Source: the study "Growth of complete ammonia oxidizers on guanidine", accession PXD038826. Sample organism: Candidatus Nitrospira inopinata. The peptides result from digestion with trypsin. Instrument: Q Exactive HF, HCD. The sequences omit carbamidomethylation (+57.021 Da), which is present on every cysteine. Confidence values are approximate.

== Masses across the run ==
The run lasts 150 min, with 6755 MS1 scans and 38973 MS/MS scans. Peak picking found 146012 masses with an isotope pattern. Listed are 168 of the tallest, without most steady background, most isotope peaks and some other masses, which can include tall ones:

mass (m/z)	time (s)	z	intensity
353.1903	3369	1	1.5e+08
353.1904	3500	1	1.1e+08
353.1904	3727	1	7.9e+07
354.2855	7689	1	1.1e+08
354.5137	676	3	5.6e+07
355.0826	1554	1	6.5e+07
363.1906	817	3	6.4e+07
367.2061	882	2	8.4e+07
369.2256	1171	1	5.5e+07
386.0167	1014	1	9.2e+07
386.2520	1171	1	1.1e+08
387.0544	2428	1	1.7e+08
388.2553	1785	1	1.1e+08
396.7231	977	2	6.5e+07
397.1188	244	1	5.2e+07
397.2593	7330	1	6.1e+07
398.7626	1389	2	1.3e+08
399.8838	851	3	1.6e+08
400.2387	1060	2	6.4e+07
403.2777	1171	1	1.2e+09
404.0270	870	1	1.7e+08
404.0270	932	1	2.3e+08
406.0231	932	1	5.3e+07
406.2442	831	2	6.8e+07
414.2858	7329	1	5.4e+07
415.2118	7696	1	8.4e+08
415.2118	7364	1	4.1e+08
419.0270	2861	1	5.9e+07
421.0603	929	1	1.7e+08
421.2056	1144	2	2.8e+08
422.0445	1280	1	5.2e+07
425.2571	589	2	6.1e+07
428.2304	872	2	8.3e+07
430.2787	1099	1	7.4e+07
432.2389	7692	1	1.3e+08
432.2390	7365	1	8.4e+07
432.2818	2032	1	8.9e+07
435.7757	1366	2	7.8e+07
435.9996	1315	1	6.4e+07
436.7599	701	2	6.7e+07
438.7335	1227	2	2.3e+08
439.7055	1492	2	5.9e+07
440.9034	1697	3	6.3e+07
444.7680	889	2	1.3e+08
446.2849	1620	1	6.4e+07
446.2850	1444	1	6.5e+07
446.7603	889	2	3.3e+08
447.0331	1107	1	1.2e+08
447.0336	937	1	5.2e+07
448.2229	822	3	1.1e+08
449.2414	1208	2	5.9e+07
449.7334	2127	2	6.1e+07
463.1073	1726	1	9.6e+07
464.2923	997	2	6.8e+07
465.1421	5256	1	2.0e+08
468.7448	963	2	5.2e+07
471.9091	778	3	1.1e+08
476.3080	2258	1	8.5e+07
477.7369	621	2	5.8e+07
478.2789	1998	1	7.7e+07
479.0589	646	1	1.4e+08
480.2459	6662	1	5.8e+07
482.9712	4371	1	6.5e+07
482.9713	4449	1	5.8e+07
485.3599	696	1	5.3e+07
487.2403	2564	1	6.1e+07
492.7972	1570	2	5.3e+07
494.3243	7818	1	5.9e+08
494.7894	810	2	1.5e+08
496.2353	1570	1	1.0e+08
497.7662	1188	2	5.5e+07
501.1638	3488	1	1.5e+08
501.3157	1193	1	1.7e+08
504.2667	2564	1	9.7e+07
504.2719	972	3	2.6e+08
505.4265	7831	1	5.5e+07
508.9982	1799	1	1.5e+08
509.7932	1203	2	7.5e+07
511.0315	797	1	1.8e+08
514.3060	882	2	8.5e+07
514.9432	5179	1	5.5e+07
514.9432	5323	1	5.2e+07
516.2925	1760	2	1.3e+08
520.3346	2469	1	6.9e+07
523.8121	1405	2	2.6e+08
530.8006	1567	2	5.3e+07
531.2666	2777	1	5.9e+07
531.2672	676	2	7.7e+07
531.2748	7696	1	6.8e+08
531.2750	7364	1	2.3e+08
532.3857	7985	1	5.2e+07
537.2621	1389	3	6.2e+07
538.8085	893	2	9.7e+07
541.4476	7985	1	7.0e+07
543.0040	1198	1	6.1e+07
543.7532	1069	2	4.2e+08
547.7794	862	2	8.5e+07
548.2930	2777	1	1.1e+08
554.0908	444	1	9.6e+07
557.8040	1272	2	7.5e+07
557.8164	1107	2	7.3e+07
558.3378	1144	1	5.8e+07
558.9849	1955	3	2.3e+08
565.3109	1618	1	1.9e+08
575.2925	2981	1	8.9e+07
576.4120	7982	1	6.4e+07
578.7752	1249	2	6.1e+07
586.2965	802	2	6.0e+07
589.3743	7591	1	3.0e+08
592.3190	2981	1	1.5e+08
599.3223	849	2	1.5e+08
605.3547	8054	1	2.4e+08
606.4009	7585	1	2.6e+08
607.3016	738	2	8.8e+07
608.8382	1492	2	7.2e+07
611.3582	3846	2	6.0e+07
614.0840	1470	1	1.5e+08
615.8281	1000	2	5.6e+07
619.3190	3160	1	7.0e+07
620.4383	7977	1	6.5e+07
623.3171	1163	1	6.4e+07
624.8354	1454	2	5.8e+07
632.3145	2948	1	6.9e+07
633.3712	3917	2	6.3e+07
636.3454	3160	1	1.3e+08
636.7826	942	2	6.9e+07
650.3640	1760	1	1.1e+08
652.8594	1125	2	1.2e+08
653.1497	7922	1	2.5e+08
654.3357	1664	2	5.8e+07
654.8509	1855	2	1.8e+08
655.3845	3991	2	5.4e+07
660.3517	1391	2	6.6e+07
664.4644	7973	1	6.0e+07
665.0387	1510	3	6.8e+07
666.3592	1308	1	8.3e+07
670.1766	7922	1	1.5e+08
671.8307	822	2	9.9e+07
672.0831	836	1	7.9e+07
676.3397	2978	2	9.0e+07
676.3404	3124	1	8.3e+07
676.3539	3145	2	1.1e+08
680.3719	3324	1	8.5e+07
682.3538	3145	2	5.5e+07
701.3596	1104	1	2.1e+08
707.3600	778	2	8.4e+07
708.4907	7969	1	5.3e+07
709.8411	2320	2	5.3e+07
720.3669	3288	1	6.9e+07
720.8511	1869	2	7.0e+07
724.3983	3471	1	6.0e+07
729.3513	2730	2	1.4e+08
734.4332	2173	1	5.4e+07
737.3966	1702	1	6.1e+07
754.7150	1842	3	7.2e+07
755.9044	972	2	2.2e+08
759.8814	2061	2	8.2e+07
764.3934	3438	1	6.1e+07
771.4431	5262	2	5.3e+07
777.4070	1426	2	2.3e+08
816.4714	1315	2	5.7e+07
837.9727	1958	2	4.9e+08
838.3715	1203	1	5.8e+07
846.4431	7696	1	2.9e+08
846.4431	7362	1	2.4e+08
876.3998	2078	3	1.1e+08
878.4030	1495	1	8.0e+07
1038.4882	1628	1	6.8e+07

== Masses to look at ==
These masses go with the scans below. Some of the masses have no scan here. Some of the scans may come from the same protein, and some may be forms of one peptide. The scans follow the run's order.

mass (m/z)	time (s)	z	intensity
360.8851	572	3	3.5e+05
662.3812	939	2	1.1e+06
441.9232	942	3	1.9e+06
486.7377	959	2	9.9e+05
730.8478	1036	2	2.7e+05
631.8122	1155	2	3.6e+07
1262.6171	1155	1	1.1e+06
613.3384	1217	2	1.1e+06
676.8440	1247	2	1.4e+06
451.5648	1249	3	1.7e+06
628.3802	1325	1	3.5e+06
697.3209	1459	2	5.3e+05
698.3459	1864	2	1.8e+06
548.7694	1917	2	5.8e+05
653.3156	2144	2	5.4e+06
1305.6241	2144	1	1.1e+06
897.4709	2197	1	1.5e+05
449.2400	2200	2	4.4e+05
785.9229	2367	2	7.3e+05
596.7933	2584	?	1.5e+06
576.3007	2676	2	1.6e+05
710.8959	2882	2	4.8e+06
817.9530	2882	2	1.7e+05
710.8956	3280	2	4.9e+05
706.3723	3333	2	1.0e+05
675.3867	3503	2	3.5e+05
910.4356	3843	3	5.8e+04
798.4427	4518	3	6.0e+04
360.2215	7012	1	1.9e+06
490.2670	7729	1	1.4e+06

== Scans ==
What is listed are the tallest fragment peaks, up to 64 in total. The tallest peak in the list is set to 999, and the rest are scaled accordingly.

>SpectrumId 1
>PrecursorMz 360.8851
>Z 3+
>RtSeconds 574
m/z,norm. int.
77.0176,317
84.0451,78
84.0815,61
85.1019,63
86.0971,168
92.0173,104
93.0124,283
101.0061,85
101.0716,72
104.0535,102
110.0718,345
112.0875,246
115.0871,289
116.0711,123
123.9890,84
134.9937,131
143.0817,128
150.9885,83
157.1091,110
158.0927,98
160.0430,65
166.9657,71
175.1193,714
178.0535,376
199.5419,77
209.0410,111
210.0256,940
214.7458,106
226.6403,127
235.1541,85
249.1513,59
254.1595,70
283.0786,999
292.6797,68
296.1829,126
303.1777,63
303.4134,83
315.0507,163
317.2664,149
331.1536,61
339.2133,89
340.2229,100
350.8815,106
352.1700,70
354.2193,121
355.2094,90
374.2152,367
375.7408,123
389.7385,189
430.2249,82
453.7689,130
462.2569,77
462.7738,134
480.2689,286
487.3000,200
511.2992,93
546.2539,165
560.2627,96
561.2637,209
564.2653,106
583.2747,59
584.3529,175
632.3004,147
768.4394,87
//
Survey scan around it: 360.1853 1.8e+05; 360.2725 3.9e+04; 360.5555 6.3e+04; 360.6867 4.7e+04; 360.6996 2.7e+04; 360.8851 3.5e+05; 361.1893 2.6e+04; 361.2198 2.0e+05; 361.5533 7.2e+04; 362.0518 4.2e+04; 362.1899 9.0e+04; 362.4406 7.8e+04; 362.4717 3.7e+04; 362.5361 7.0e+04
Top hit: RRPSPLAQR (secure)
Source protein: Putative Calcium-transporting ATPase (NITINOP_0570, A0A0S4KQV8, Candidatus Nitrospira)
Ions assigned: Q-NH3 immonium = 84.0451 | L/I immonium = 86.0971 | Q immonium = 101.0716 | R-NH3 immonium = 112.0875 | b2++ = 157.1091 | y1-NH3 = 158.0927 | y1 = 175.1193 | b4++ = 249.1513 | y5++ = 292.6797 | b2-NH3 = 296.1829 | y2 = 303.1777 | b6++ = 354.2193 | p-NH3+++ = 355.2094 | y3 = 374.2152 | b7++ = 389.7385 | b8++ = 453.7689 | y8++ = 462.7738 | b4-NH3 = 480.2689 | y4 = 487.3000 | y5 = 584.3529 | y7 = 768.4394

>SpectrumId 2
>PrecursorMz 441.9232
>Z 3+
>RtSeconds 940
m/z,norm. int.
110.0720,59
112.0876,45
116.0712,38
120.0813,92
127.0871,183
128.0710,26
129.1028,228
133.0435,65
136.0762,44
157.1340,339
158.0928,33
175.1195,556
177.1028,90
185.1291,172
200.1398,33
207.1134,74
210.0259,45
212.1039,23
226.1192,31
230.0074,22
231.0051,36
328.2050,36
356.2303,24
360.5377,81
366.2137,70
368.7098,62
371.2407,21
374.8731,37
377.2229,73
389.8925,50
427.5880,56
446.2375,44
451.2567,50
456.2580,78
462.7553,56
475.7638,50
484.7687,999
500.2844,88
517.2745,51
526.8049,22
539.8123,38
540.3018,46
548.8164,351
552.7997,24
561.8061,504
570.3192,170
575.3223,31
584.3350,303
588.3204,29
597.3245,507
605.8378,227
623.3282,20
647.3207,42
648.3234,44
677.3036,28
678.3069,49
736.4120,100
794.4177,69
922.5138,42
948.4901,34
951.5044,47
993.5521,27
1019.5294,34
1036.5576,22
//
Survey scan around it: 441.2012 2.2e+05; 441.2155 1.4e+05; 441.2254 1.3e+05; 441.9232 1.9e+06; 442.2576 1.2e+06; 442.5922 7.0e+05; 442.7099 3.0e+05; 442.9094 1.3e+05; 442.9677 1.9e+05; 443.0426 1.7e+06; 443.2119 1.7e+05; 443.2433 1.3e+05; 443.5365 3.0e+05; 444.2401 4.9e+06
Top hit: LAK[+43.0058]GGTPRPLDR (probable)
Source protein: Aminoglycoside phosphotransferase domain-containing protein (NITINOP_0554, A0A0S4KQU2, Candidatus Nitrospira)
Ions assigned: R-NH3 immonium = 112.0876 | a2 = 157.1340 | y1-NH3 = 158.0928 | y1 = 175.1195 | b2 = 185.1291 | b3 = 356.2303 | y6-NH3++ = 368.7098 | y6++ = 377.2229 | y8++ = 456.2580 | y9-H2O++ = 475.7638 | y9++ = 484.7687 | y4 = 500.2844 | y10-NH3++ = 561.8061 | y10++ = 570.3192 | b11++ = 575.3223 | y11-NH3++ = 597.3245 | y11++ = 605.8378 | y6-NH3 = 736.4120 | y9-NH3 = 951.5044

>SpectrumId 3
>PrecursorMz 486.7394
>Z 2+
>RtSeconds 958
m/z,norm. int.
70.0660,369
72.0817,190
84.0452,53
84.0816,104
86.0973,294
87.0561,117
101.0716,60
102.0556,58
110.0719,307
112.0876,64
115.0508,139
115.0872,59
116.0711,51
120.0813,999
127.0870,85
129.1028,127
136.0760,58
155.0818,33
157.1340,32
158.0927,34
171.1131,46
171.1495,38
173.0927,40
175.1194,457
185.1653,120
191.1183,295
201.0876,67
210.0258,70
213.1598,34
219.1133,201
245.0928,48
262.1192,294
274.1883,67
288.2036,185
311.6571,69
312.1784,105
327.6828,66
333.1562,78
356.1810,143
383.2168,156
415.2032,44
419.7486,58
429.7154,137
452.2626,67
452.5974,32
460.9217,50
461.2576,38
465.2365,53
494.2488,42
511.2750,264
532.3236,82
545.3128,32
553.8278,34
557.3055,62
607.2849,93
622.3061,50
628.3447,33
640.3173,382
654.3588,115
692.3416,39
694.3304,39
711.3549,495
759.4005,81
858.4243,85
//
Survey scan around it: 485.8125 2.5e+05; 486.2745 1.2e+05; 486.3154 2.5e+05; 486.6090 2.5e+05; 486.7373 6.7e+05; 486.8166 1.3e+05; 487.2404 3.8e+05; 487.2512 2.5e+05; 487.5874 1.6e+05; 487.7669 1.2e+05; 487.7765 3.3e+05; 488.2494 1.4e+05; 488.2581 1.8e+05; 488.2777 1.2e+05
Top hit: [+43.0058]-AFAEQAHR (probable)
Source protein: Putative Calcium-transporting ATPase (NITINOP_0570, A0A0S4KQV8, Candidatus Nitrospira)
Ions assigned: E-H2O immonium = 84.0452 | a1 = 87.0561 | Q immonium = 101.0716 | E immonium = 102.0556 | H immonium = 110.0719 | R-NH3 immonium = 112.0876 | b1 = 115.0508 | F immonium = 120.0813 | y1-NH3 = 158.0927 | AE-CO internal = 173.0927 | y1 = 175.1194 | FA-CO internal = 191.1183 | AE internal = 201.0876 | FA internal = 219.1133 | b2 = 262.1192 | y5-H2O++ = 311.6571 | y2 = 312.1784 | b3 = 333.1562 | y6++ = 356.1810 | y3 = 383.2168 | y7++ = 429.7154 | y4-NH3 = 494.2488 | y4 = 511.2750 | y5-H2O = 622.3061 | y5 = 640.3173 | y6-NH3 = 694.3304 | y6 = 711.3549 | y7 = 858.4243

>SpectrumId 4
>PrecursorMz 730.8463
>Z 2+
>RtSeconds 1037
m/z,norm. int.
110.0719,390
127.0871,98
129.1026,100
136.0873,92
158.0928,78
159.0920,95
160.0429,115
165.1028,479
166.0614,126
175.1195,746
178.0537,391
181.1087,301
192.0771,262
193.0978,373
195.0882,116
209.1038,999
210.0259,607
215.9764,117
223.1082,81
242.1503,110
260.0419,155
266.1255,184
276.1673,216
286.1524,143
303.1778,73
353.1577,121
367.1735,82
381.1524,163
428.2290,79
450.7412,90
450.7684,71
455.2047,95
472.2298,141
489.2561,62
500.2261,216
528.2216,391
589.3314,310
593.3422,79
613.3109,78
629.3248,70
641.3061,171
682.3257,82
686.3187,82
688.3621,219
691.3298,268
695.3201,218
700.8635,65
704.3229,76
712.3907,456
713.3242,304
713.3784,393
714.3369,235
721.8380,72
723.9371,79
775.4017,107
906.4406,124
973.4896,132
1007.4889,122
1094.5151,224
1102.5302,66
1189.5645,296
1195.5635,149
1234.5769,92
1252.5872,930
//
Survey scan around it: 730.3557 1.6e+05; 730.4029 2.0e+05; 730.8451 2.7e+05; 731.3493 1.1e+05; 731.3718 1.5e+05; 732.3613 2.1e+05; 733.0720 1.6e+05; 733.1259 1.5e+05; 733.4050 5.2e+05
Top hit: AHGTSTMADAIETR (secure)
Source protein: 3-oxoacyl-[acyl-carrier-protein] synthase 2 (fabF, A0A0S4KPL3, Candidatus Nitrospira)
Ions assigned: H immonium = 110.0719 | y1-NH3 = 158.0928 | y1 = 175.1195 | a2 = 181.1087 | HG internal = 195.0882 | b2 = 209.1038 | b3 = 266.1255 | y2 = 276.1673 | b4 = 367.1735 | y5 = 589.3314 | y13-H2O++ = 686.3187 | y13++ = 695.3201 | p-H2O++ = 721.8380 | y7 = 775.4017 | y8 = 906.4406 | y9 = 1007.4889 | y10 = 1094.5151 | y11 = 1195.5635 | y12-H2O = 1234.5769 | y12 = 1252.5872

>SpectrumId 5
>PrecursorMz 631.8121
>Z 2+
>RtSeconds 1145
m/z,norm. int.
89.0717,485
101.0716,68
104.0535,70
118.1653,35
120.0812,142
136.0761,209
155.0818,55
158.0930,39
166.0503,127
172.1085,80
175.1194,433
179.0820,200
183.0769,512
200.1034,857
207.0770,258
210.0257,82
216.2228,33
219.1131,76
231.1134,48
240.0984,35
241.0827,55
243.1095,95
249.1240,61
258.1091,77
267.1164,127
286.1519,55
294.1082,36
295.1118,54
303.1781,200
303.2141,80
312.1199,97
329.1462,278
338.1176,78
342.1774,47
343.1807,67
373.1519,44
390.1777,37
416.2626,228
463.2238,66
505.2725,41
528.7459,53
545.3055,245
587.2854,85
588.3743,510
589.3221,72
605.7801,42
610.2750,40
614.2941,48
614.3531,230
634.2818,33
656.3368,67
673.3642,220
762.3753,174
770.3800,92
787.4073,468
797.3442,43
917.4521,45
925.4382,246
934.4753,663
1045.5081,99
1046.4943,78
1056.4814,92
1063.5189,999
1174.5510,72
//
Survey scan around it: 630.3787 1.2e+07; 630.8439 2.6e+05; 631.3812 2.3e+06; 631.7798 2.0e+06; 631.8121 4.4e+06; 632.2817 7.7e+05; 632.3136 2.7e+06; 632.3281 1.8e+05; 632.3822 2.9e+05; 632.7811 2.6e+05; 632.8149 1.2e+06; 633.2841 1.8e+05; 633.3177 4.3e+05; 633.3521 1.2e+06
Top hit: AQEFNQELQR (secure)
Source protein: Putative Periplasmic chaperone Skp (NITINOP_2831, A0A0S4KZB8, Candidatus Nitrospira)
Ions assigned: Q immonium = 101.0716 | F immonium = 120.0812 | y1-NH3 = 158.0930 | a2 = 172.1085 | y1 = 175.1194 | b2-NH3 = 183.0769 | b2 = 200.1034 | QE-H2O internal = 240.0984 | NQ internal = 243.1095 | QE internal = 258.1091 | y2-NH3 = 286.1519 | y2 = 303.1781 | b3-NH3 = 312.1199 | b3 = 329.1462 | FNQ internal = 390.1777 | y3 = 416.2626 | y4 = 545.3055 | y9-H2O++ = 587.2854 | y5-NH3 = 656.3368 | y5 = 673.3642 | y6-NH3 = 770.3800 | y6 = 787.4073 | y7-NH3 = 917.4521 | y7 = 934.4753 | y8-H2O = 1045.5081 | y8-NH3 = 1046.4943 | y8 = 1063.5189 | y9-NH3 = 1174.5510

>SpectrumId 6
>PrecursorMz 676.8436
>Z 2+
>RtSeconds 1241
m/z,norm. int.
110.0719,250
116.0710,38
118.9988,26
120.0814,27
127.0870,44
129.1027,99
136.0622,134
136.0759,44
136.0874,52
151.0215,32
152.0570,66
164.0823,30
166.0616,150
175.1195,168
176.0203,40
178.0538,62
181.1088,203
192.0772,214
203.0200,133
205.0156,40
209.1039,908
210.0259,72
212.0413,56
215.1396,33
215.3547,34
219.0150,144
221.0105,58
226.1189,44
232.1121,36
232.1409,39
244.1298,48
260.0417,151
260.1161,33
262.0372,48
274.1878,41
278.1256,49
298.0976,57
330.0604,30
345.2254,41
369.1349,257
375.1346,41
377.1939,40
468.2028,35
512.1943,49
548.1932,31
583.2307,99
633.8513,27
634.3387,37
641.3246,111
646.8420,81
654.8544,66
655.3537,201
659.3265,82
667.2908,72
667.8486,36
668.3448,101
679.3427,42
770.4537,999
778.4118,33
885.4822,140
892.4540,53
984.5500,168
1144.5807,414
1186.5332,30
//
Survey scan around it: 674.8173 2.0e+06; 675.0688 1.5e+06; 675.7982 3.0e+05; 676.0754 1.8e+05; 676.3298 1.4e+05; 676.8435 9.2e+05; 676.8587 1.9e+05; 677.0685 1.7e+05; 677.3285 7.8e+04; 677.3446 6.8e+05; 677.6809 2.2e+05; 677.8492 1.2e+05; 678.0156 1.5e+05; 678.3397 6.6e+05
Top hit: AHCVDPQTVLGR (secure)
Source protein: 2,3-Bisphosphoglycerate-independent phosphoglycerate mutase (apgM, A0A0S4KPQ3, Candidatus Nitrospira)
Ions assigned: H immonium = 110.0719 | y1 = 175.1195 | a2 = 181.1088 | b2 = 209.1039 | PQ internal = 226.1189 | y2 = 232.1409 | HC internal = 298.0976 | y3 = 345.2254 | b3 = 369.1349 | CVD internal = 375.1346 | b4 = 468.2028 | HCVD internal = 512.1943 | b5 = 583.2307 | y11++ = 641.3246 | y7 = 770.4537 | y8 = 885.4822 | y9 = 984.5500 | y10 = 1144.5807

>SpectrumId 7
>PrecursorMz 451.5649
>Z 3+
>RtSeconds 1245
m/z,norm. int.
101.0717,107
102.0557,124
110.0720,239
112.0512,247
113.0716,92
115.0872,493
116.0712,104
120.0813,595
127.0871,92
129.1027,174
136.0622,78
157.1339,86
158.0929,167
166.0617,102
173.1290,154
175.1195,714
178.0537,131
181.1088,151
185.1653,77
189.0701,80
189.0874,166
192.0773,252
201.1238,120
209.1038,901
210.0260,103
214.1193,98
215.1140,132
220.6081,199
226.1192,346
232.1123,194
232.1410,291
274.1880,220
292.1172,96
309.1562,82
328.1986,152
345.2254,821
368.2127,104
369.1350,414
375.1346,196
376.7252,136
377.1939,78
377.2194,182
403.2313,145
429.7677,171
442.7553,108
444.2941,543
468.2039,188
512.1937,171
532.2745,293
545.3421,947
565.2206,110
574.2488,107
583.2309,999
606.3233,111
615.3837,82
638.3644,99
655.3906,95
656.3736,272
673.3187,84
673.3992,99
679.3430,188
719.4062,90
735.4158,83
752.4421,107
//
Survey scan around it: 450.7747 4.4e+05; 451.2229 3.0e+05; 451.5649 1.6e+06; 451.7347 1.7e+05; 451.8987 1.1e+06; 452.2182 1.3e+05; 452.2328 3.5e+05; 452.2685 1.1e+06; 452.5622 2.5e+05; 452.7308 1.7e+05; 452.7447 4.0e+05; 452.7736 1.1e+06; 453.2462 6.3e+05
The same neutral mass as scan 6, at another charge and at about the same time. Shared peaks include scan 6's b2, b3, b4, b5, y1, y2 and y3.
Top hit: AHCVDPQTVLGR (secure)
Source protein: 2,3-Bisphosphoglycerate-independent phosphoglycerate mutase (apgM, A0A0S4KPQ3, Candidatus Nitrospira)
Ions assigned: Q immonium = 101.0717 | H immonium = 110.0720 | y1-NH3 = 158.0929 | TV-CO internal = 173.1290 | y1 = 175.1195 | a2 = 181.1088 | TV internal = 201.1238 | b2 = 209.1038 | y2-NH3 = 215.1140 | PQ internal = 226.1192 | y2 = 232.1410 | b5++ = 292.1172 | y3-NH3 = 328.1986 | y3 = 345.2254 | b3 = 369.1350 | CVD internal = 375.1346 | y7-H2O++ = 376.7252 | y7-NH3++ = 377.2194 | y4 = 444.2941 | b4 = 468.2039 | HCVD internal = 512.1937 | y5 = 545.3421 | b5-H2O = 565.2206 | b5 = 583.2309 | y6-H2O = 655.3906 | y6-NH3 = 656.3736 | y6 = 673.3992 | y7-H2O = 752.4421

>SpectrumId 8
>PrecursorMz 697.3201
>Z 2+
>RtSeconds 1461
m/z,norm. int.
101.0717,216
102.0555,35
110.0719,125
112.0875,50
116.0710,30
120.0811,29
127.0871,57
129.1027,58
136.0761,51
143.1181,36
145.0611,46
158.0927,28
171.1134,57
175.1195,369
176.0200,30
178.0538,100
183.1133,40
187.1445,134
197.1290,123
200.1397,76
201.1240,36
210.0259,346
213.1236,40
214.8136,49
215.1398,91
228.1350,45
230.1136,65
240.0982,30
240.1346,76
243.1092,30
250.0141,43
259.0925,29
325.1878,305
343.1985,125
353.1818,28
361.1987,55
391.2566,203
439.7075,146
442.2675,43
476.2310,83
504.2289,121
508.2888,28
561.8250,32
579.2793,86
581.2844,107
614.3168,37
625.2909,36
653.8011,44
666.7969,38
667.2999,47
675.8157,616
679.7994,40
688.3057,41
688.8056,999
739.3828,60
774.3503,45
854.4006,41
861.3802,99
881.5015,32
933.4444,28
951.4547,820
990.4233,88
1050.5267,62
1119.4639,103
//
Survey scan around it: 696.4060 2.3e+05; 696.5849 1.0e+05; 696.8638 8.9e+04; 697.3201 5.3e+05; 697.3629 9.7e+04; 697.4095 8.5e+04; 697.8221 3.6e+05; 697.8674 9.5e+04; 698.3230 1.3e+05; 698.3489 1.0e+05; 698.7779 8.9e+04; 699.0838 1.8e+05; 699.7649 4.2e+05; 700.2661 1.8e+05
Top hit: [+43.0058]-TIEESCNRWR (probable)
Source protein: Aminoglycoside phosphotransferase domain-containing protein (NITINOP_0554, A0A0S4KQU2, Candidatus Nitrospira)
Ions assigned: E immonium = 102.0555 | R-NH3 immonium = 112.0875 | b1 = 145.0611 | y1-NH3 = 158.0927 | y1 = 175.1195 | b2-H2O = 240.1346 | y2 = 361.1987 | y6++ = 439.7075 | y7++ = 504.2289 | y4-NH3 = 614.3168 | y9++ = 625.2909 | p-NH3++ = 688.8056 | y5-NH3 = 774.3503 | y6-NH3 = 861.3802 | y7-NH3 = 990.4233 | y8-NH3 = 1119.4639

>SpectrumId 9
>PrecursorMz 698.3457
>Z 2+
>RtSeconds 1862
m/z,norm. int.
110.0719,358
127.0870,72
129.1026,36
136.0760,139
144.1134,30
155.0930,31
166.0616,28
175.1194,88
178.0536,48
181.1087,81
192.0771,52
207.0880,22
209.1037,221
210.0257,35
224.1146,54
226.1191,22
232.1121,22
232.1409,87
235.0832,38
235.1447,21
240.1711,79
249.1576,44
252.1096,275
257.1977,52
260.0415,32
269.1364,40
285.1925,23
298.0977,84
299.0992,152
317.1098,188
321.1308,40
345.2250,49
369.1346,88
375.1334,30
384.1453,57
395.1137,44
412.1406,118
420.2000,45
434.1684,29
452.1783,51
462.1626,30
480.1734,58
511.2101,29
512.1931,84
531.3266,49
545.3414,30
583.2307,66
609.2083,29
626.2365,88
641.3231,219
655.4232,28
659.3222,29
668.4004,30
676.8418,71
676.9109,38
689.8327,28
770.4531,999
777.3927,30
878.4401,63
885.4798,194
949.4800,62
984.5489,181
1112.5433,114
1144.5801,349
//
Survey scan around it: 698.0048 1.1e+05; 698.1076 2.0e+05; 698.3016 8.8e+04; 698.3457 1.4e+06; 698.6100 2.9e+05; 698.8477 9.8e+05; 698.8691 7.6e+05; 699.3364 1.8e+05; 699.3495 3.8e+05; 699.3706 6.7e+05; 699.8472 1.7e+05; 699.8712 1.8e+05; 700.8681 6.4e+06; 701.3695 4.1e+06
Against scan 7, the neutral mass is about 43.00 Da heavier. Recurring here: scan 7's y1, y2, y3 and y5. Moved by the same mass: that scan's b2 to 252.1096, b3 to 412.1406, b4 to 511.2101, b5 to 626.2365.
Top hit: [+43.0058]-AHCVDPQTVLGR (probable)
Source protein: 2,3-Bisphosphoglycerate-independent phosphoglycerate mutase (apgM, A0A0S4KPQ3, Candidatus Nitrospira)
Ions assigned: H immonium = 110.0719 | y1 = 175.1194 | a2 = 224.1146 | PQ internal = 226.1191 | y2 = 232.1409 | b2 = 252.1096 | HC internal = 298.0977 | y3 = 345.2250 | CVD internal = 375.1334 | a3 = 384.1453 | b3 = 412.1406 | b4 = 511.2101 | HCVD internal = 512.1931 | y5 = 545.3414 | b5 = 626.2365 | y11++ = 641.3231 | p-NH3++ = 689.8327 | y7 = 770.4531 | y8 = 885.4798 | y9 = 984.5489 | y10 = 1144.5801

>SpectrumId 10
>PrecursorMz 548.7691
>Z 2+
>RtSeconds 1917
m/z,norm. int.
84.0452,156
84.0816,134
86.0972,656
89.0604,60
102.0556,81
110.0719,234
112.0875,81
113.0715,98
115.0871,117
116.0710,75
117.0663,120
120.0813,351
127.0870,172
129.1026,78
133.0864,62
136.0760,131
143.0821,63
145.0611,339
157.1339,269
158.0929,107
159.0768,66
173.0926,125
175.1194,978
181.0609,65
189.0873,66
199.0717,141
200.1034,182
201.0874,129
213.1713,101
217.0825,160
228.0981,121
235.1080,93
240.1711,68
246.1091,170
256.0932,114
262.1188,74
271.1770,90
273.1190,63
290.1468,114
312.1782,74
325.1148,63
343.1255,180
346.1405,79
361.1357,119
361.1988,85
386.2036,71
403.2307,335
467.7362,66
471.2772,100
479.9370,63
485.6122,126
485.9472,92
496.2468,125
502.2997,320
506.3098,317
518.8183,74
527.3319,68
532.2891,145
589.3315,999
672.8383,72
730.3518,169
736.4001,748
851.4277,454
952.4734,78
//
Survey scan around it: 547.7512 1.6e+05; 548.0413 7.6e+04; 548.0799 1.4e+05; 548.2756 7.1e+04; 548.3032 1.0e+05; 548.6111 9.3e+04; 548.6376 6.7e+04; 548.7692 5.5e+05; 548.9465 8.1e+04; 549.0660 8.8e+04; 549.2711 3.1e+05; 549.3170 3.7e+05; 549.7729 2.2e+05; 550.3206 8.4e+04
Top hit: SGTDFSVLDR (secure)
Source protein: Aminoglycoside phosphotransferase domain-containing protein (NITINOP_0554, A0A0S4KQU2, Candidatus Nitrospira)
Ions assigned: L/I immonium = 86.0972 | R-NH3 immonium = 112.0875 | a2 = 117.0663 | F immonium = 120.0813 | b2 = 145.0611 | y1-NH3 = 158.0929 | GT internal = 159.0768 | y1 = 175.1194 | TD-CO internal = 189.0873 | TD-H2O internal = 199.0717 | TD internal = 217.0825 | b3-H2O = 228.0981 | FS internal = 235.1080 | b3 = 246.1091 | y2-NH3 = 273.1190 | y2 = 290.1468 | b4-H2O = 343.1255 | b4 = 361.1357 | y3-NH3 = 386.2036 | y3 = 403.2307 | y8-H2O++ = 467.7362 | y9-H2O++ = 496.2468 | y4 = 502.2997 | y5 = 589.3315 | y6 = 736.4001 | y7 = 851.4277 | y8 = 952.4734

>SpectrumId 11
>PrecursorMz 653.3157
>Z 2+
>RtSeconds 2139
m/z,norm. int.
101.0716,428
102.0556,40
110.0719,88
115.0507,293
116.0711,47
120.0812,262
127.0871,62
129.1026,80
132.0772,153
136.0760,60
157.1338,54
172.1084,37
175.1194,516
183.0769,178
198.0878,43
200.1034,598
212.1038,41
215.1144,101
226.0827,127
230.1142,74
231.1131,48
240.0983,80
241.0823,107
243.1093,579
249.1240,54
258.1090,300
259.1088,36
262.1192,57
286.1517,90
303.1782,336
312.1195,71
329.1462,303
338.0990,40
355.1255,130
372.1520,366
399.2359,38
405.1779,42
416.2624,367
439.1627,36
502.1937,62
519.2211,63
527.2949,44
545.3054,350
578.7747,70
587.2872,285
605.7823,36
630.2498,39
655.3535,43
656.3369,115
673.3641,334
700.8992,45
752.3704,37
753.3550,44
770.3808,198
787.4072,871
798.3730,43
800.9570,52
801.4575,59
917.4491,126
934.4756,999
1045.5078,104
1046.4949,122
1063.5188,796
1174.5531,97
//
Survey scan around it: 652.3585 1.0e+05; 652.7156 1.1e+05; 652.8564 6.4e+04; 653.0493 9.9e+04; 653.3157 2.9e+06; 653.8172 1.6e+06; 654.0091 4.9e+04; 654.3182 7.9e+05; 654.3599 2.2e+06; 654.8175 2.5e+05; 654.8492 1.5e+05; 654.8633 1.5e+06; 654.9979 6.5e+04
Relative to scan 5, the neutral mass is about 43.01 Da heavier. Shared peaks include that scan's y1, y2, y3, y4, y5, y6, y7 and y8. Moved by the same mass: scan 5's b2 to 243.1093, b3 to 372.1520.
Top hit: [+43.0058]-AQEFNQELQR (probable)
Source protein: Putative Periplasmic chaperone Skp (NITINOP_2831, A0A0S4KZB8, Candidatus Nitrospira)
Ions assigned: Q immonium = 101.0716 | E immonium = 102.0556 | b1 = 115.0507 | F immonium = 120.0812 | y1 = 175.1194 | a2 = 215.1144 | b2-NH3 = 226.0827 | QE-CO internal = 230.1142 | QE-H2O internal = 240.0983 | b2 = 243.1093 | QE internal = 258.1090 | FN internal = 262.1192 | y2-NH3 = 286.1517 | y2 = 303.1782 | b3-NH3 = 355.1255 | b3 = 372.1520 | y3-NH3 = 399.2359 | QEF internal = 405.1779 | y3 = 416.2624 | b4-NH3 = 502.1937 | b4 = 519.2211 | y4-H2O = 527.2949 | y4 = 545.3054 | y9-H2O++ = 587.2872 | y5-H2O = 655.3535 | y5-NH3 = 656.3369 | y5 = 673.3641 | y6-NH3 = 770.3808 | y6 = 787.4072 | y7-NH3 = 917.4491 | y7 = 934.4756 | y8-H2O = 1045.5078 | y8-NH3 = 1046.4949 | y8 = 1063.5188 | y9-NH3 = 1174.5531

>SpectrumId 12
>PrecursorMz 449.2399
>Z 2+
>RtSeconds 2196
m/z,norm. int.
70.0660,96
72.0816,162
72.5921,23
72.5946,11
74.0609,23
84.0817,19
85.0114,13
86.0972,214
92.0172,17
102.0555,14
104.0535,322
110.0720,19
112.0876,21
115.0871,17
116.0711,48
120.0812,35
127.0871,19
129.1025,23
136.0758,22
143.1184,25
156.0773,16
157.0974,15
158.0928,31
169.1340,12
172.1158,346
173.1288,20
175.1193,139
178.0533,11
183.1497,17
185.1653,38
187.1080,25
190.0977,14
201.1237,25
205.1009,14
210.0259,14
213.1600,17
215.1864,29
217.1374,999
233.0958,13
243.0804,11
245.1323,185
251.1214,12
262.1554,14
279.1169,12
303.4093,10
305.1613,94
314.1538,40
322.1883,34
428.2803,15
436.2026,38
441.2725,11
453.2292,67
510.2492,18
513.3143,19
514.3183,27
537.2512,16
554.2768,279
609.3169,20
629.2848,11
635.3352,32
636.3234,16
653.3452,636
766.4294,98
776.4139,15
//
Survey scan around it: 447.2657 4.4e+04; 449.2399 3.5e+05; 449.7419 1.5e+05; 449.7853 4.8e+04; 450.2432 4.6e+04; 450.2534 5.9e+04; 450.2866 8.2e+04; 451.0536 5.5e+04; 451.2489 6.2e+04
Top hit: MIVTMFR (secure)
Source protein: Aspartate--tRNA(Asp/Asn) ligase (aspS, A0A0S4KS06, Candidatus Nitrospira)
Ions assigned: V immonium = 72.0816 | T immonium = 74.0609 | L/I immonium = 86.0972 | M immonium = 104.0535 | R-NH3 immonium = 112.0876 | F immonium = 120.0812 | y1-NH3 = 158.0928 | VT-CO internal = 173.1288 | y1 = 175.1193 | IV-CO internal = 185.1653 | VT internal = 201.1237 | TM-CO internal = 205.1009 | IV internal = 213.1600 | a2 = 217.1374 | TM internal = 233.0958 | b2 = 245.1323 | MF-CO internal = 251.1214 | MF internal = 279.1169 | y2-NH3 = 305.1613 | y2 = 322.1883 | y3-NH3 = 436.2026 | y3 = 453.2292 | y4-NH3 = 537.2512 | y4 = 554.2768 | y5-H2O = 635.3352 | y5-NH3 = 636.3234 | y5 = 653.3452 | y6 = 766.4294

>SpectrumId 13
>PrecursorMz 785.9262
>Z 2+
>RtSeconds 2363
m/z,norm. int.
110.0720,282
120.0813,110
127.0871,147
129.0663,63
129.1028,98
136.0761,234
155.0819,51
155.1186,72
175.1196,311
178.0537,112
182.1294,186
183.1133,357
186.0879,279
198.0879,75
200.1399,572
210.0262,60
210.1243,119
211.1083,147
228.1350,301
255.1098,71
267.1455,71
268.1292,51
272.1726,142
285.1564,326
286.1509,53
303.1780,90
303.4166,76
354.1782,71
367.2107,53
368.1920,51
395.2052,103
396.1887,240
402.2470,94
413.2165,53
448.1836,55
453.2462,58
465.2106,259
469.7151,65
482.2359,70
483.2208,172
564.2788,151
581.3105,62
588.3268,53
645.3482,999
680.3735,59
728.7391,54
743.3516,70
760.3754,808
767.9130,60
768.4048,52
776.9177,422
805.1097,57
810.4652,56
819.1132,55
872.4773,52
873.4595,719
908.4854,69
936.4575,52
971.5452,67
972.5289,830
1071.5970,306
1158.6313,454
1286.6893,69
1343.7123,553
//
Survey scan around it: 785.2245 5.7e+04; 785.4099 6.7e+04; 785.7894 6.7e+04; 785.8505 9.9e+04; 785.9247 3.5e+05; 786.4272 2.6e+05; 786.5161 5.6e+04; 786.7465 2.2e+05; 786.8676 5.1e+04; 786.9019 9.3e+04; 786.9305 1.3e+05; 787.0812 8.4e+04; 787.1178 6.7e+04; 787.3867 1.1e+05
Top hit: QVGQSVVLN[+0.9840]GWVQR (secure)
Source protein: Aspartate--tRNA(Asp/Asn) ligase (aspS, A0A0S4KS06, Candidatus Nitrospira)
Ions assigned: y1 = 175.1196 | GQ internal = 186.0879 | a2 = 200.1399 | b2-H2O = 210.1243 | b2-NH3 = 211.1083 | b2 = 228.1350 | b3-H2O = 267.1455 | b3-NH3 = 268.1292 | b3 = 285.1564 | y2-NH3 = 286.1509 | y2 = 303.1780 | b4-H2O = 395.2052 | b4-NH3 = 396.1887 | y3 = 402.2470 | b4 = 413.2165 | b5-H2O = 482.2359 | b5-NH3 = 483.2208 | b6-H2O = 581.3105 | y4 = 588.3268 | y5 = 645.3482 | b7-H2O = 680.3735 | y6-NH3 = 743.3516 | y6 = 760.3754 | p-H2O++ = 776.9177 | y7 = 873.4595 | b9-H2O = 908.4854 | y8 = 972.5289 | y9 = 1071.5970 | y10 = 1158.6313 | y11 = 1286.6893 | y12 = 1343.7123

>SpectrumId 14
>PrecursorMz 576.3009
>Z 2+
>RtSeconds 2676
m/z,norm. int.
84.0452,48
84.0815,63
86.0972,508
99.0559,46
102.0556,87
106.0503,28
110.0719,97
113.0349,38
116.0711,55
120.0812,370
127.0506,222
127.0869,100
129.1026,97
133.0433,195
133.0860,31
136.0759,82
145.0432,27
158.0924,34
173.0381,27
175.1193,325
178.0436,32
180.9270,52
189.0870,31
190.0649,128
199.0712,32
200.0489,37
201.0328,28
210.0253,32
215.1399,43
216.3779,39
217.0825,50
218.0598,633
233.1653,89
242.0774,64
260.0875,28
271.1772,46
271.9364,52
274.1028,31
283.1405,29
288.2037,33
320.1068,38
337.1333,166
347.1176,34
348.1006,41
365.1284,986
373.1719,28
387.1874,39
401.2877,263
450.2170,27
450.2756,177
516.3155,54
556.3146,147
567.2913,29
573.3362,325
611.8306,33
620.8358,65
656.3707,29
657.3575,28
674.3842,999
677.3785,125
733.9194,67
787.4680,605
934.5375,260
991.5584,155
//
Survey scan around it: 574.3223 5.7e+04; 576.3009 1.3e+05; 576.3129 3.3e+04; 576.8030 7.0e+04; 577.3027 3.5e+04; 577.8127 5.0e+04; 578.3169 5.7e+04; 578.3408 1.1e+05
Top hit: CGFITGDLLR (secure)
Source protein: Aminoglycoside phosphotransferase domain-containing protein (NITINOP_0554, A0A0S4KQU2, Candidatus Nitrospira)
Ions assigned: L/I immonium = 86.0972 | F immonium = 120.0812 | a1 = 133.0433 | y1-NH3 = 158.0924 | y1 = 175.1193 | a2 = 190.0649 | b2-H2O = 200.0489 | IT internal = 215.1399 | b2 = 218.0598 | y2-NH3 = 271.1772 | TGD internal = 274.1028 | y2 = 288.2037 | a3 = 337.1333 | b3-H2O = 347.1176 | b3 = 365.1284 | ITGD internal = 387.1874 | y3 = 401.2877 | y4 = 516.3155 | y5-NH3 = 556.3146 | p-H2O++ = 567.2913 | y5 = 573.3362 | y6-H2O = 656.3707 | y6-NH3 = 657.3575 | y6 = 674.3842 | y7 = 787.4680 | y8 = 934.5375 | y9 = 991.5584

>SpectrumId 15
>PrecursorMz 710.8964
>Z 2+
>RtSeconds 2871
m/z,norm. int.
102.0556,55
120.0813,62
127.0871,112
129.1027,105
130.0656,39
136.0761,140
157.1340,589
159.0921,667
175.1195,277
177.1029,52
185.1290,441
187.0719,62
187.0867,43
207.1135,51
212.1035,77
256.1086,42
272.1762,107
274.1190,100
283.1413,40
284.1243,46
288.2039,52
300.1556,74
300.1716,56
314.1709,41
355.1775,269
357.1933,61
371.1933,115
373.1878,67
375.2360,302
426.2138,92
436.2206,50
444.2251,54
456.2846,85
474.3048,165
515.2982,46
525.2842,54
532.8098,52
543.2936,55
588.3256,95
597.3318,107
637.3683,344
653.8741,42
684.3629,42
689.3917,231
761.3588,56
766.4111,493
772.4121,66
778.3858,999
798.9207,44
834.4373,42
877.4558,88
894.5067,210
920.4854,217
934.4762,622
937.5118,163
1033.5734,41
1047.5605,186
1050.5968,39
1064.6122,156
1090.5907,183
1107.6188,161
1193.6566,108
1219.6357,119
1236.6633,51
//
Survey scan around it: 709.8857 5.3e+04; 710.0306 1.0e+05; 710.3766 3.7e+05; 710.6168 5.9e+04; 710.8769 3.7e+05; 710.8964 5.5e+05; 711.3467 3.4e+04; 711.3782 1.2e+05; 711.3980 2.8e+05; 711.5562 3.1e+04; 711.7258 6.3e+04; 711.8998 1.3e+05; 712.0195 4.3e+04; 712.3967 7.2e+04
Top hit: ALEGLK[+43.0058]EYVSIR (probable)
Source protein: Putative Periplasmic chaperone Skp (NITINOP_2831, A0A0S4KZB8, Candidatus Nitrospira)
Ions assigned: E immonium = 102.0556 | Y immonium = 136.0761 | a2 = 157.1340 | y1 = 175.1195 | b2 = 185.1290 | EG internal = 187.0719 | y2 = 288.2039 | LEG internal = 300.1556 | b3 = 314.1709 | b4 = 371.1933 | y3 = 375.2360 | y4 = 474.3048 | y5 = 637.3683 | y6 = 766.4111 | y7-NH3 = 920.4854 | y7 = 937.5118 | y8-NH3 = 1033.5734 | y8 = 1050.5968 | y9-NH3 = 1090.5907 | y9 = 1107.6188 | y10-NH3 = 1219.6357 | y10 = 1236.6633

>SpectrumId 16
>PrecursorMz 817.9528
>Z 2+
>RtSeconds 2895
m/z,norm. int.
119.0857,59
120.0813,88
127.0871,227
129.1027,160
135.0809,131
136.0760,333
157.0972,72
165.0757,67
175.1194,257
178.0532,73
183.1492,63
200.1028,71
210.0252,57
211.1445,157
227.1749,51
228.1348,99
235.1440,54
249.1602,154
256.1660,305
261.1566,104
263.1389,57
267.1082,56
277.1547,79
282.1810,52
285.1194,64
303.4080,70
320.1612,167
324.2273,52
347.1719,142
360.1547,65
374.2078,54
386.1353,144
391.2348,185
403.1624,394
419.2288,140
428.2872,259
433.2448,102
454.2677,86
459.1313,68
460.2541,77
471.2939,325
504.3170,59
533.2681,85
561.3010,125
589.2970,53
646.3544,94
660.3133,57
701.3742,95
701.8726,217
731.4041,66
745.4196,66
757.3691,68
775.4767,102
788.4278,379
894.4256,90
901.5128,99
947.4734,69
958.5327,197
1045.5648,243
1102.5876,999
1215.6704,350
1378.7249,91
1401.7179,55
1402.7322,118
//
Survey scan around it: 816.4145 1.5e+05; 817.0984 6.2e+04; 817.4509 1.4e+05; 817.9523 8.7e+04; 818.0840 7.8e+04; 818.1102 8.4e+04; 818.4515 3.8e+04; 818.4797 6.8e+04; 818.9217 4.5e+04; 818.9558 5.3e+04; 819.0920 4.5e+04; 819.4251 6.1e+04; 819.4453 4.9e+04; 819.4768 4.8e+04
Top hit: VGVYIGSGIGGLGSIER selected as M+1 (secure)
Source protein: 3-oxoacyl-[acyl-carrier-protein] synthase 2 (fabF, A0A0S4KPL3, Candidatus Nitrospira)
Ions assigned: a2 = 129.1027 | Y immonium = 136.0760 | b2 = 157.0972 | y1 = 175.1194 | GIG internal = 228.1348 | VY-CO internal = 235.1440 | YI-CO internal = 249.1602 | b3 = 256.1660 | VY internal = 263.1389 | YI internal = 277.1547 | GVY internal = 320.1612 | a4 = 391.2348 | b4 = 419.2288 | GVYI internal = 433.2448 | y5 = 561.3010 | y7 = 731.4041 | y8 = 788.4278 | y9 = 901.5128 | y10 = 958.5327 | y11 = 1045.5648 | y12 = 1102.5876 | y13 = 1215.6704 | y14 = 1378.7249

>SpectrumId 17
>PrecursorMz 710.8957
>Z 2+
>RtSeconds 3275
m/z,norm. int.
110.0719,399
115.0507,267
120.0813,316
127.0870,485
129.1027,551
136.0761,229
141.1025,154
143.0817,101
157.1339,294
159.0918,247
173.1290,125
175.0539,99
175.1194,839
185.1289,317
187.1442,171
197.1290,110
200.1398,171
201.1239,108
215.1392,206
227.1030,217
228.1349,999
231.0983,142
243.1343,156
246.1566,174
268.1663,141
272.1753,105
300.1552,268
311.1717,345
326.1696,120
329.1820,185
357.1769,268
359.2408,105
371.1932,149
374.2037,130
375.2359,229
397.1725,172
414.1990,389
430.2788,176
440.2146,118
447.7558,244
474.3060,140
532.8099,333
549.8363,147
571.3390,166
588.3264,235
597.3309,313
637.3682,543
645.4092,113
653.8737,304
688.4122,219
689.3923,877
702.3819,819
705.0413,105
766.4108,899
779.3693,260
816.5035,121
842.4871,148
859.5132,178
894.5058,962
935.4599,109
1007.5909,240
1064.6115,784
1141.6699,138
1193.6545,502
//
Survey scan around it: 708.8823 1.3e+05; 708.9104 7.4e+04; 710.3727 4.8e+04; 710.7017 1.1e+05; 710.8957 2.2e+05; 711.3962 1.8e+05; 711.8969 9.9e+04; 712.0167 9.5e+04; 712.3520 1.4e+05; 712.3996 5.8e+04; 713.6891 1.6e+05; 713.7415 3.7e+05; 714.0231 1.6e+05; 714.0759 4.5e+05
The same precursor as scan 15, but 7 min later. A modification may sit on another residue here, which would move the fragments between the two sites. Recurring here: that scan's y1, y3, y4, y5 and y6.
Top hit: [+43.0058]-ALEGLKEYVSIR (probable)
Source protein: Putative Periplasmic chaperone Skp (NITINOP_2831, A0A0S4KZB8, Candidatus Nitrospira)
Ions assigned: b1 = 115.0507 | Y immonium = 136.0761 | SI-CO internal = 173.1290 | y1 = 175.1194 | a2 = 200.1398 | SI internal = 201.1239 | LE-CO internal = 215.1392 | b2 = 228.1349 | LE internal = 243.1343 | LEG internal = 300.1552 | a3 = 329.1820 | b3 = 357.1769 | y3 = 375.2359 | b4 = 414.1990 | y7++ = 447.7558 | y4 = 474.3060 | y9++ = 532.8099 | y10-H2O++ = 588.3264 | y10++ = 597.3309 | y5 = 637.3682 | y11++ = 653.8737 | p-NH3++ = 702.3819 | y6 = 766.4108 | y7 = 894.5058 | y8 = 1007.5909 | y9 = 1064.6115 | y10 = 1193.6545

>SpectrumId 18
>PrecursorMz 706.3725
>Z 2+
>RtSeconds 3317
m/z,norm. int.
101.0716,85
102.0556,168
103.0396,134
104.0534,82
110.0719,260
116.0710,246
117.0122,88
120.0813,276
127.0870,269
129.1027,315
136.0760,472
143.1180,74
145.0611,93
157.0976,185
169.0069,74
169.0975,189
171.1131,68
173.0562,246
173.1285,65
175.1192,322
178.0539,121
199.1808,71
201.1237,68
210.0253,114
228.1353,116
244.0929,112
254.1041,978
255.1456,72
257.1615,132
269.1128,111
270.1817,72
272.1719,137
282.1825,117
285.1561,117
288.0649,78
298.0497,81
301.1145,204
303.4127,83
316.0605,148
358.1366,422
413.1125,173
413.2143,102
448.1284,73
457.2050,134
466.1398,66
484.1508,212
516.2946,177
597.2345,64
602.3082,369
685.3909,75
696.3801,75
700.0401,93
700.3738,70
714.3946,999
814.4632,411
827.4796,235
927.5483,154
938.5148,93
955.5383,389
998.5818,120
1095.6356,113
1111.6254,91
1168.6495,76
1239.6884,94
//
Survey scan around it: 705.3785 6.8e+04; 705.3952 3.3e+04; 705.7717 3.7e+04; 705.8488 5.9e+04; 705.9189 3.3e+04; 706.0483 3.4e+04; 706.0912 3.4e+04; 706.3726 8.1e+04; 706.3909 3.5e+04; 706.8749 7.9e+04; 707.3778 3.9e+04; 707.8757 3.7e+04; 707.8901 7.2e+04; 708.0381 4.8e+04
Top hit: [+43.0058]-EAGGVQLPTPFPR (probable)
Source protein: Aspartate--tRNA(Asp/Asn) ligase (aspS, A0A0S4KS06, Candidatus Nitrospira)
Ions assigned: Q immonium = 101.0716 | E immonium = 102.0556 | F immonium = 120.0813 | a1 = 145.0611 | b1 = 173.0562 | y1 = 175.1192 | b2 = 244.0929 | y2-NH3 = 255.1456 | y2 = 272.1719 | GVQ internal = 285.1561 | b3 = 301.1145 | b4 = 358.1366 | b5 = 457.2050 | y4 = 516.2946 | y6-H2O = 696.3801 | y6 = 714.3946 | y7 = 827.4796 | y8-NH3 = 938.5148 | y8 = 955.5383 | y10 = 1111.6254 | y11 = 1168.6495 | y12 = 1239.6884

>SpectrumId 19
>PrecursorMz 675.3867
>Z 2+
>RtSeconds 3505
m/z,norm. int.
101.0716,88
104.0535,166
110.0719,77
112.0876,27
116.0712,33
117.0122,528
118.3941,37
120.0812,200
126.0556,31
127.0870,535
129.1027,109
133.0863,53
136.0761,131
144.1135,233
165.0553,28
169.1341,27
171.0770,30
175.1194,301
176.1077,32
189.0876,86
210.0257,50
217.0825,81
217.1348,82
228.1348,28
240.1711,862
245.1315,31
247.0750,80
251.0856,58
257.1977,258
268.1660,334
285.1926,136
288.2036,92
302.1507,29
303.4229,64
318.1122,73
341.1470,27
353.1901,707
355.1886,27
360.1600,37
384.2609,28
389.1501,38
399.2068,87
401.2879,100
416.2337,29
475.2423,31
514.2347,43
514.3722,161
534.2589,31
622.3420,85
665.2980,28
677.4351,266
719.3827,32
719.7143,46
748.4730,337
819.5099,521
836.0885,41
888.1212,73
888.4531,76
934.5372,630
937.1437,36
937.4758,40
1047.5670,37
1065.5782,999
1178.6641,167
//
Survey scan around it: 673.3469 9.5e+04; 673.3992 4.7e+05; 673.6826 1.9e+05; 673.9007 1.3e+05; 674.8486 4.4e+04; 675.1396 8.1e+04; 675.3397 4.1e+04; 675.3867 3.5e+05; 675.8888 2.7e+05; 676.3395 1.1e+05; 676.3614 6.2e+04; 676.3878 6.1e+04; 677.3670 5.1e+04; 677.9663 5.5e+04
Top hit: K[+43.0058]LMDAAYLILR (probable)
Source protein: 2,3-Bisphosphoglycerate-independent phosphoglycerate mutase (apgM, A0A0S4KPQ3, Candidatus Nitrospira)
Ions assigned: M immonium = 104.0535 | R-NH3 immonium = 112.0876 | Y immonium = 136.0761 | a1 = 144.1135 | y1 = 175.1194 | LM internal = 245.1315 | MD internal = 247.0750 | a2 = 257.1977 | b2-NH3 = 268.1660 | b2 = 285.1926 | y2 = 288.2036 | MDA internal = 318.1122 | LMD internal = 360.1600 | y3-NH3 = 384.2609 | MDAA internal = 389.1501 | b3-NH3 = 399.2068 | y3 = 401.2879 | b3 = 416.2337 | b8++ = 475.2423 | b4-NH3 = 514.2347 | y4 = 514.3722 | y5 = 677.4351 | y6 = 748.4730 | y7 = 819.5099 | y8 = 934.5372 | y9-H2O = 1047.5670 | y9 = 1065.5782 | y10 = 1178.6641

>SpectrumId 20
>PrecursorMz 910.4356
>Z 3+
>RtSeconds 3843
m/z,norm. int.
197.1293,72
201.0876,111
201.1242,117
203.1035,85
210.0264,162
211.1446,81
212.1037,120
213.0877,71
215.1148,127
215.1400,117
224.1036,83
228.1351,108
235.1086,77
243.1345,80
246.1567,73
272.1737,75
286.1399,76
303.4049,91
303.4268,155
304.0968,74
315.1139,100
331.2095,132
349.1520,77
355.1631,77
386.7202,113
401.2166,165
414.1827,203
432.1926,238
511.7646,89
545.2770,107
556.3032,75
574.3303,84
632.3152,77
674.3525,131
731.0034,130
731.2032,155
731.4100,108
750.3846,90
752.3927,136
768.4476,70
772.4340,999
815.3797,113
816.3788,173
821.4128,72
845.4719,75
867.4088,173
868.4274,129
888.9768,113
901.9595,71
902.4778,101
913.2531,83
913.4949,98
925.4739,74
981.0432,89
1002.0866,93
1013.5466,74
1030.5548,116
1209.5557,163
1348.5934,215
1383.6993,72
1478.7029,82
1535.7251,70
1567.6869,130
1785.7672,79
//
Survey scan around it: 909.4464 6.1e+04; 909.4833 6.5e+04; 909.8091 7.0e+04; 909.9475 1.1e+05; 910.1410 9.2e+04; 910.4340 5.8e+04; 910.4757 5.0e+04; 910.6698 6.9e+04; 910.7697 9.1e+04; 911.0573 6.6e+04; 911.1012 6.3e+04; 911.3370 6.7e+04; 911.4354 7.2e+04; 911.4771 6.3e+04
Top hit: unknown

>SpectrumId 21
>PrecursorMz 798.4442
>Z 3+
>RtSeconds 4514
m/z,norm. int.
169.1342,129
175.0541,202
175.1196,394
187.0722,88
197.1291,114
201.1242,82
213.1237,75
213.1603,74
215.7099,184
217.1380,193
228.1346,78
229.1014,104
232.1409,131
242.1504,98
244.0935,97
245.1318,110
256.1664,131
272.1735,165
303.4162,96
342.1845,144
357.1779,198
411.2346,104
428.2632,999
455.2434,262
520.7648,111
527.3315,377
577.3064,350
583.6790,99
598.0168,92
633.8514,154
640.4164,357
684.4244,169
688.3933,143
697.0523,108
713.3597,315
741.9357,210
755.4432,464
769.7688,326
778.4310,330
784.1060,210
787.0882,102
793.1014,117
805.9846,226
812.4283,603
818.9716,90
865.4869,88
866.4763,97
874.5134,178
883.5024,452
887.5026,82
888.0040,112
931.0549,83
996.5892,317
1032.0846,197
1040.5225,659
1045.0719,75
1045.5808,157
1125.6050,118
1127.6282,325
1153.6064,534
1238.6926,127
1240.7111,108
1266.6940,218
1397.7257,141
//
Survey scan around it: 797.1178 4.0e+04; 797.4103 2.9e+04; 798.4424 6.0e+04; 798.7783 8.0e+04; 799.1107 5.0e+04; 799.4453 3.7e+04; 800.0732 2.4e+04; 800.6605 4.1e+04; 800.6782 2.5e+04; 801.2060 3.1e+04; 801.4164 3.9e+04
Top hit: RLNVDDVPMLIMLQDIVPVGR (secure)
Source protein: Gamma-butyrobetaine hydroxylase-like N-terminal domain-containing protein (NITINOP_2379, A0A0S4KSM1, Candidatus Nitrospira)
Ions assigned: VP-CO internal = 169.1342 | y1 = 175.1196 | VP internal = 197.1291 | IV internal = 213.1603 | ML-CO internal = 217.1380 | LN internal = 228.1346 | PM internal = 229.1014 | y2 = 232.1409 | LQ internal = 242.1504 | QD internal = 244.0935 | ML internal = 245.1318 | PML internal = 342.1845 | LQD internal = 357.1779 | y4-NH3 = 411.2346 | y4 = 428.2632 | b8++ = 455.2434 | b9++ = 520.7648 | y5 = 527.3315 | b10++ = 577.3064 | b11++ = 633.8514 | y6 = 640.4164 | b6 = 713.3597 | y7 = 755.4432 | b7 = 812.4283 | y8-H2O = 865.4869 | y8-NH3 = 866.4763 | y8 = 883.5024 | y9 = 996.5892 | b9 = 1040.5225 | a10 = 1125.6050 | y10 = 1127.6282 | b10 = 1153.6064 | a11 = 1238.6926 | y11 = 1240.7111 | b11 = 1266.6940 | b12 = 1397.7257

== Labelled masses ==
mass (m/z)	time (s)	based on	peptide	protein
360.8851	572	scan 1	RRPSPLAQR	Putative Calcium-transporting ATPase (A0A0S4KQV8)
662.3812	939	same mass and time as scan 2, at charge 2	LAK[+43.0058]GGTPRPLDR	Aminoglycoside phosphotransferase domain-containing protein (A0A0S4KQU2)
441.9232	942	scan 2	LAK[+43.0058]GGTPRPLDR	Aminoglycoside phosphotransferase domain-containing protein (A0A0S4KQU2)
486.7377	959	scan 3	[+43.0058]-AFAEQAHR	Putative Calcium-transporting ATPase (A0A0S4KQV8)
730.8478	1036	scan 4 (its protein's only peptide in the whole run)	AHGTSTMADAIETR	fabF (rests on one peptide)
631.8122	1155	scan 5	AQEFNQELQR	Putative Periplasmic chaperone Skp (A0A0S4KZB8)
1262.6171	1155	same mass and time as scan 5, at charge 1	AQEFNQELQR	Putative Periplasmic chaperone Skp (A0A0S4KZB8)
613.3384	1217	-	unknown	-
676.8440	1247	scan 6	AHCVDPQTVLGR	apgM
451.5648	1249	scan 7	AHCVDPQTVLGR	apgM
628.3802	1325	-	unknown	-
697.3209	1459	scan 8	[+43.0058]-TIEESCNRWR	Aminoglycoside phosphotransferase domain-containing protein (A0A0S4KQU2)
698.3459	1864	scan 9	[+43.0058]-AHCVDPQTVLGR	apgM
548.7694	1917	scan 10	SGTDFSVLDR	Aminoglycoside phosphotransferase domain-containing protein (A0A0S4KQU2)
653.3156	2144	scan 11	[+43.0058]-AQEFNQELQR	Putative Periplasmic chaperone Skp (A0A0S4KZB8)
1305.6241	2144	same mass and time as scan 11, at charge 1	[+43.0058]-AQEFNQELQR	Putative Periplasmic chaperone Skp (A0A0S4KZB8)
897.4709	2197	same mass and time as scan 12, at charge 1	MIVTMFR	aspS
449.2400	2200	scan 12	MIVTMFR	aspS
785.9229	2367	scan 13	QVGQSVVLN[+0.9840]GWVQR	aspS
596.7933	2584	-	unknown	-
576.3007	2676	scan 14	CGFITGDLLR	Aminoglycoside phosphotransferase domain-containing protein (A0A0S4KQU2)
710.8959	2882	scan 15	ALEGLK[+43.0058]EYVSIR	Putative Periplasmic chaperone Skp (A0A0S4KZB8)
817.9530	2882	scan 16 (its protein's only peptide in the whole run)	VGVYIGSGIGGLGSIER selected as M+1	fabF (rests on one peptide)
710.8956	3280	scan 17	[+43.0058]-ALEGLKEYVSIR	Putative Periplasmic chaperone Skp (A0A0S4KZB8)
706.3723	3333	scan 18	[+43.0058]-EAGGVQLPTPFPR	aspS
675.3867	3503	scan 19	K[+43.0058]LMDAAYLILR	apgM
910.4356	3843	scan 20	unknown	-
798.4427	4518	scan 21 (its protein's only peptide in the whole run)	RLNVDDVPMLIMLQDIVPVGR	Gamma-butyrobetaine hydroxylase-like N-terminal domain-containing protein (A0A0S4KSM1) (rests on one peptide)
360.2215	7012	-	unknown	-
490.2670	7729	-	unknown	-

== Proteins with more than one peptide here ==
- Scans 1 and 3: 2 peptides of Putative Calcium-transporting ATPase (NITINOP_0570, A0A0S4KQV8, Candidatus Nitrospira). These scans cover residues 495-502 and 921-929 of its 933 residues.
- Scans 2, 8, 10 and 14: 4 peptides of Aminoglycoside phosphotransferase domain-containing protein (NITINOP_0554, A0A0S4KQU2, Candidatus Nitrospira). These scans cover residues 138-149, 198-217 and 243-252 of its 362 residues.
- Scans 4 and 16: 2 peptides of 3-oxoacyl-[acyl-carrier-protein] synthase 2 (fabF, A0A0S4KPL3, Candidatus Nitrospira). These scans cover residues 104-120 and 306-319 of its 416 residues.
- Scans 5, 11, 15 and 17: 2 peptides of Putative Periplasmic chaperone Skp (NITINOP_2831, A0A0S4KZB8, Candidatus Nitrospira). These scans cover residues 52-63 and 111-120 of its 183 residues.
- Scans 6, 7, 9 and 19: 2 peptides of 2,3-Bisphosphoglycerate-independent phosphoglycerate mutase (apgM, A0A0S4KPQ3, Candidatus Nitrospira). These scans cover residues 171-182 and 199-209 of its 402 residues.
- Scans 12, 13 and 18: 3 peptides of Aspartate--tRNA(Asp/Asn) ligase (aspS, A0A0S4KS06, Candidatus Nitrospira). These scans cover residues 16-29 and 257-276 of its 588 residues.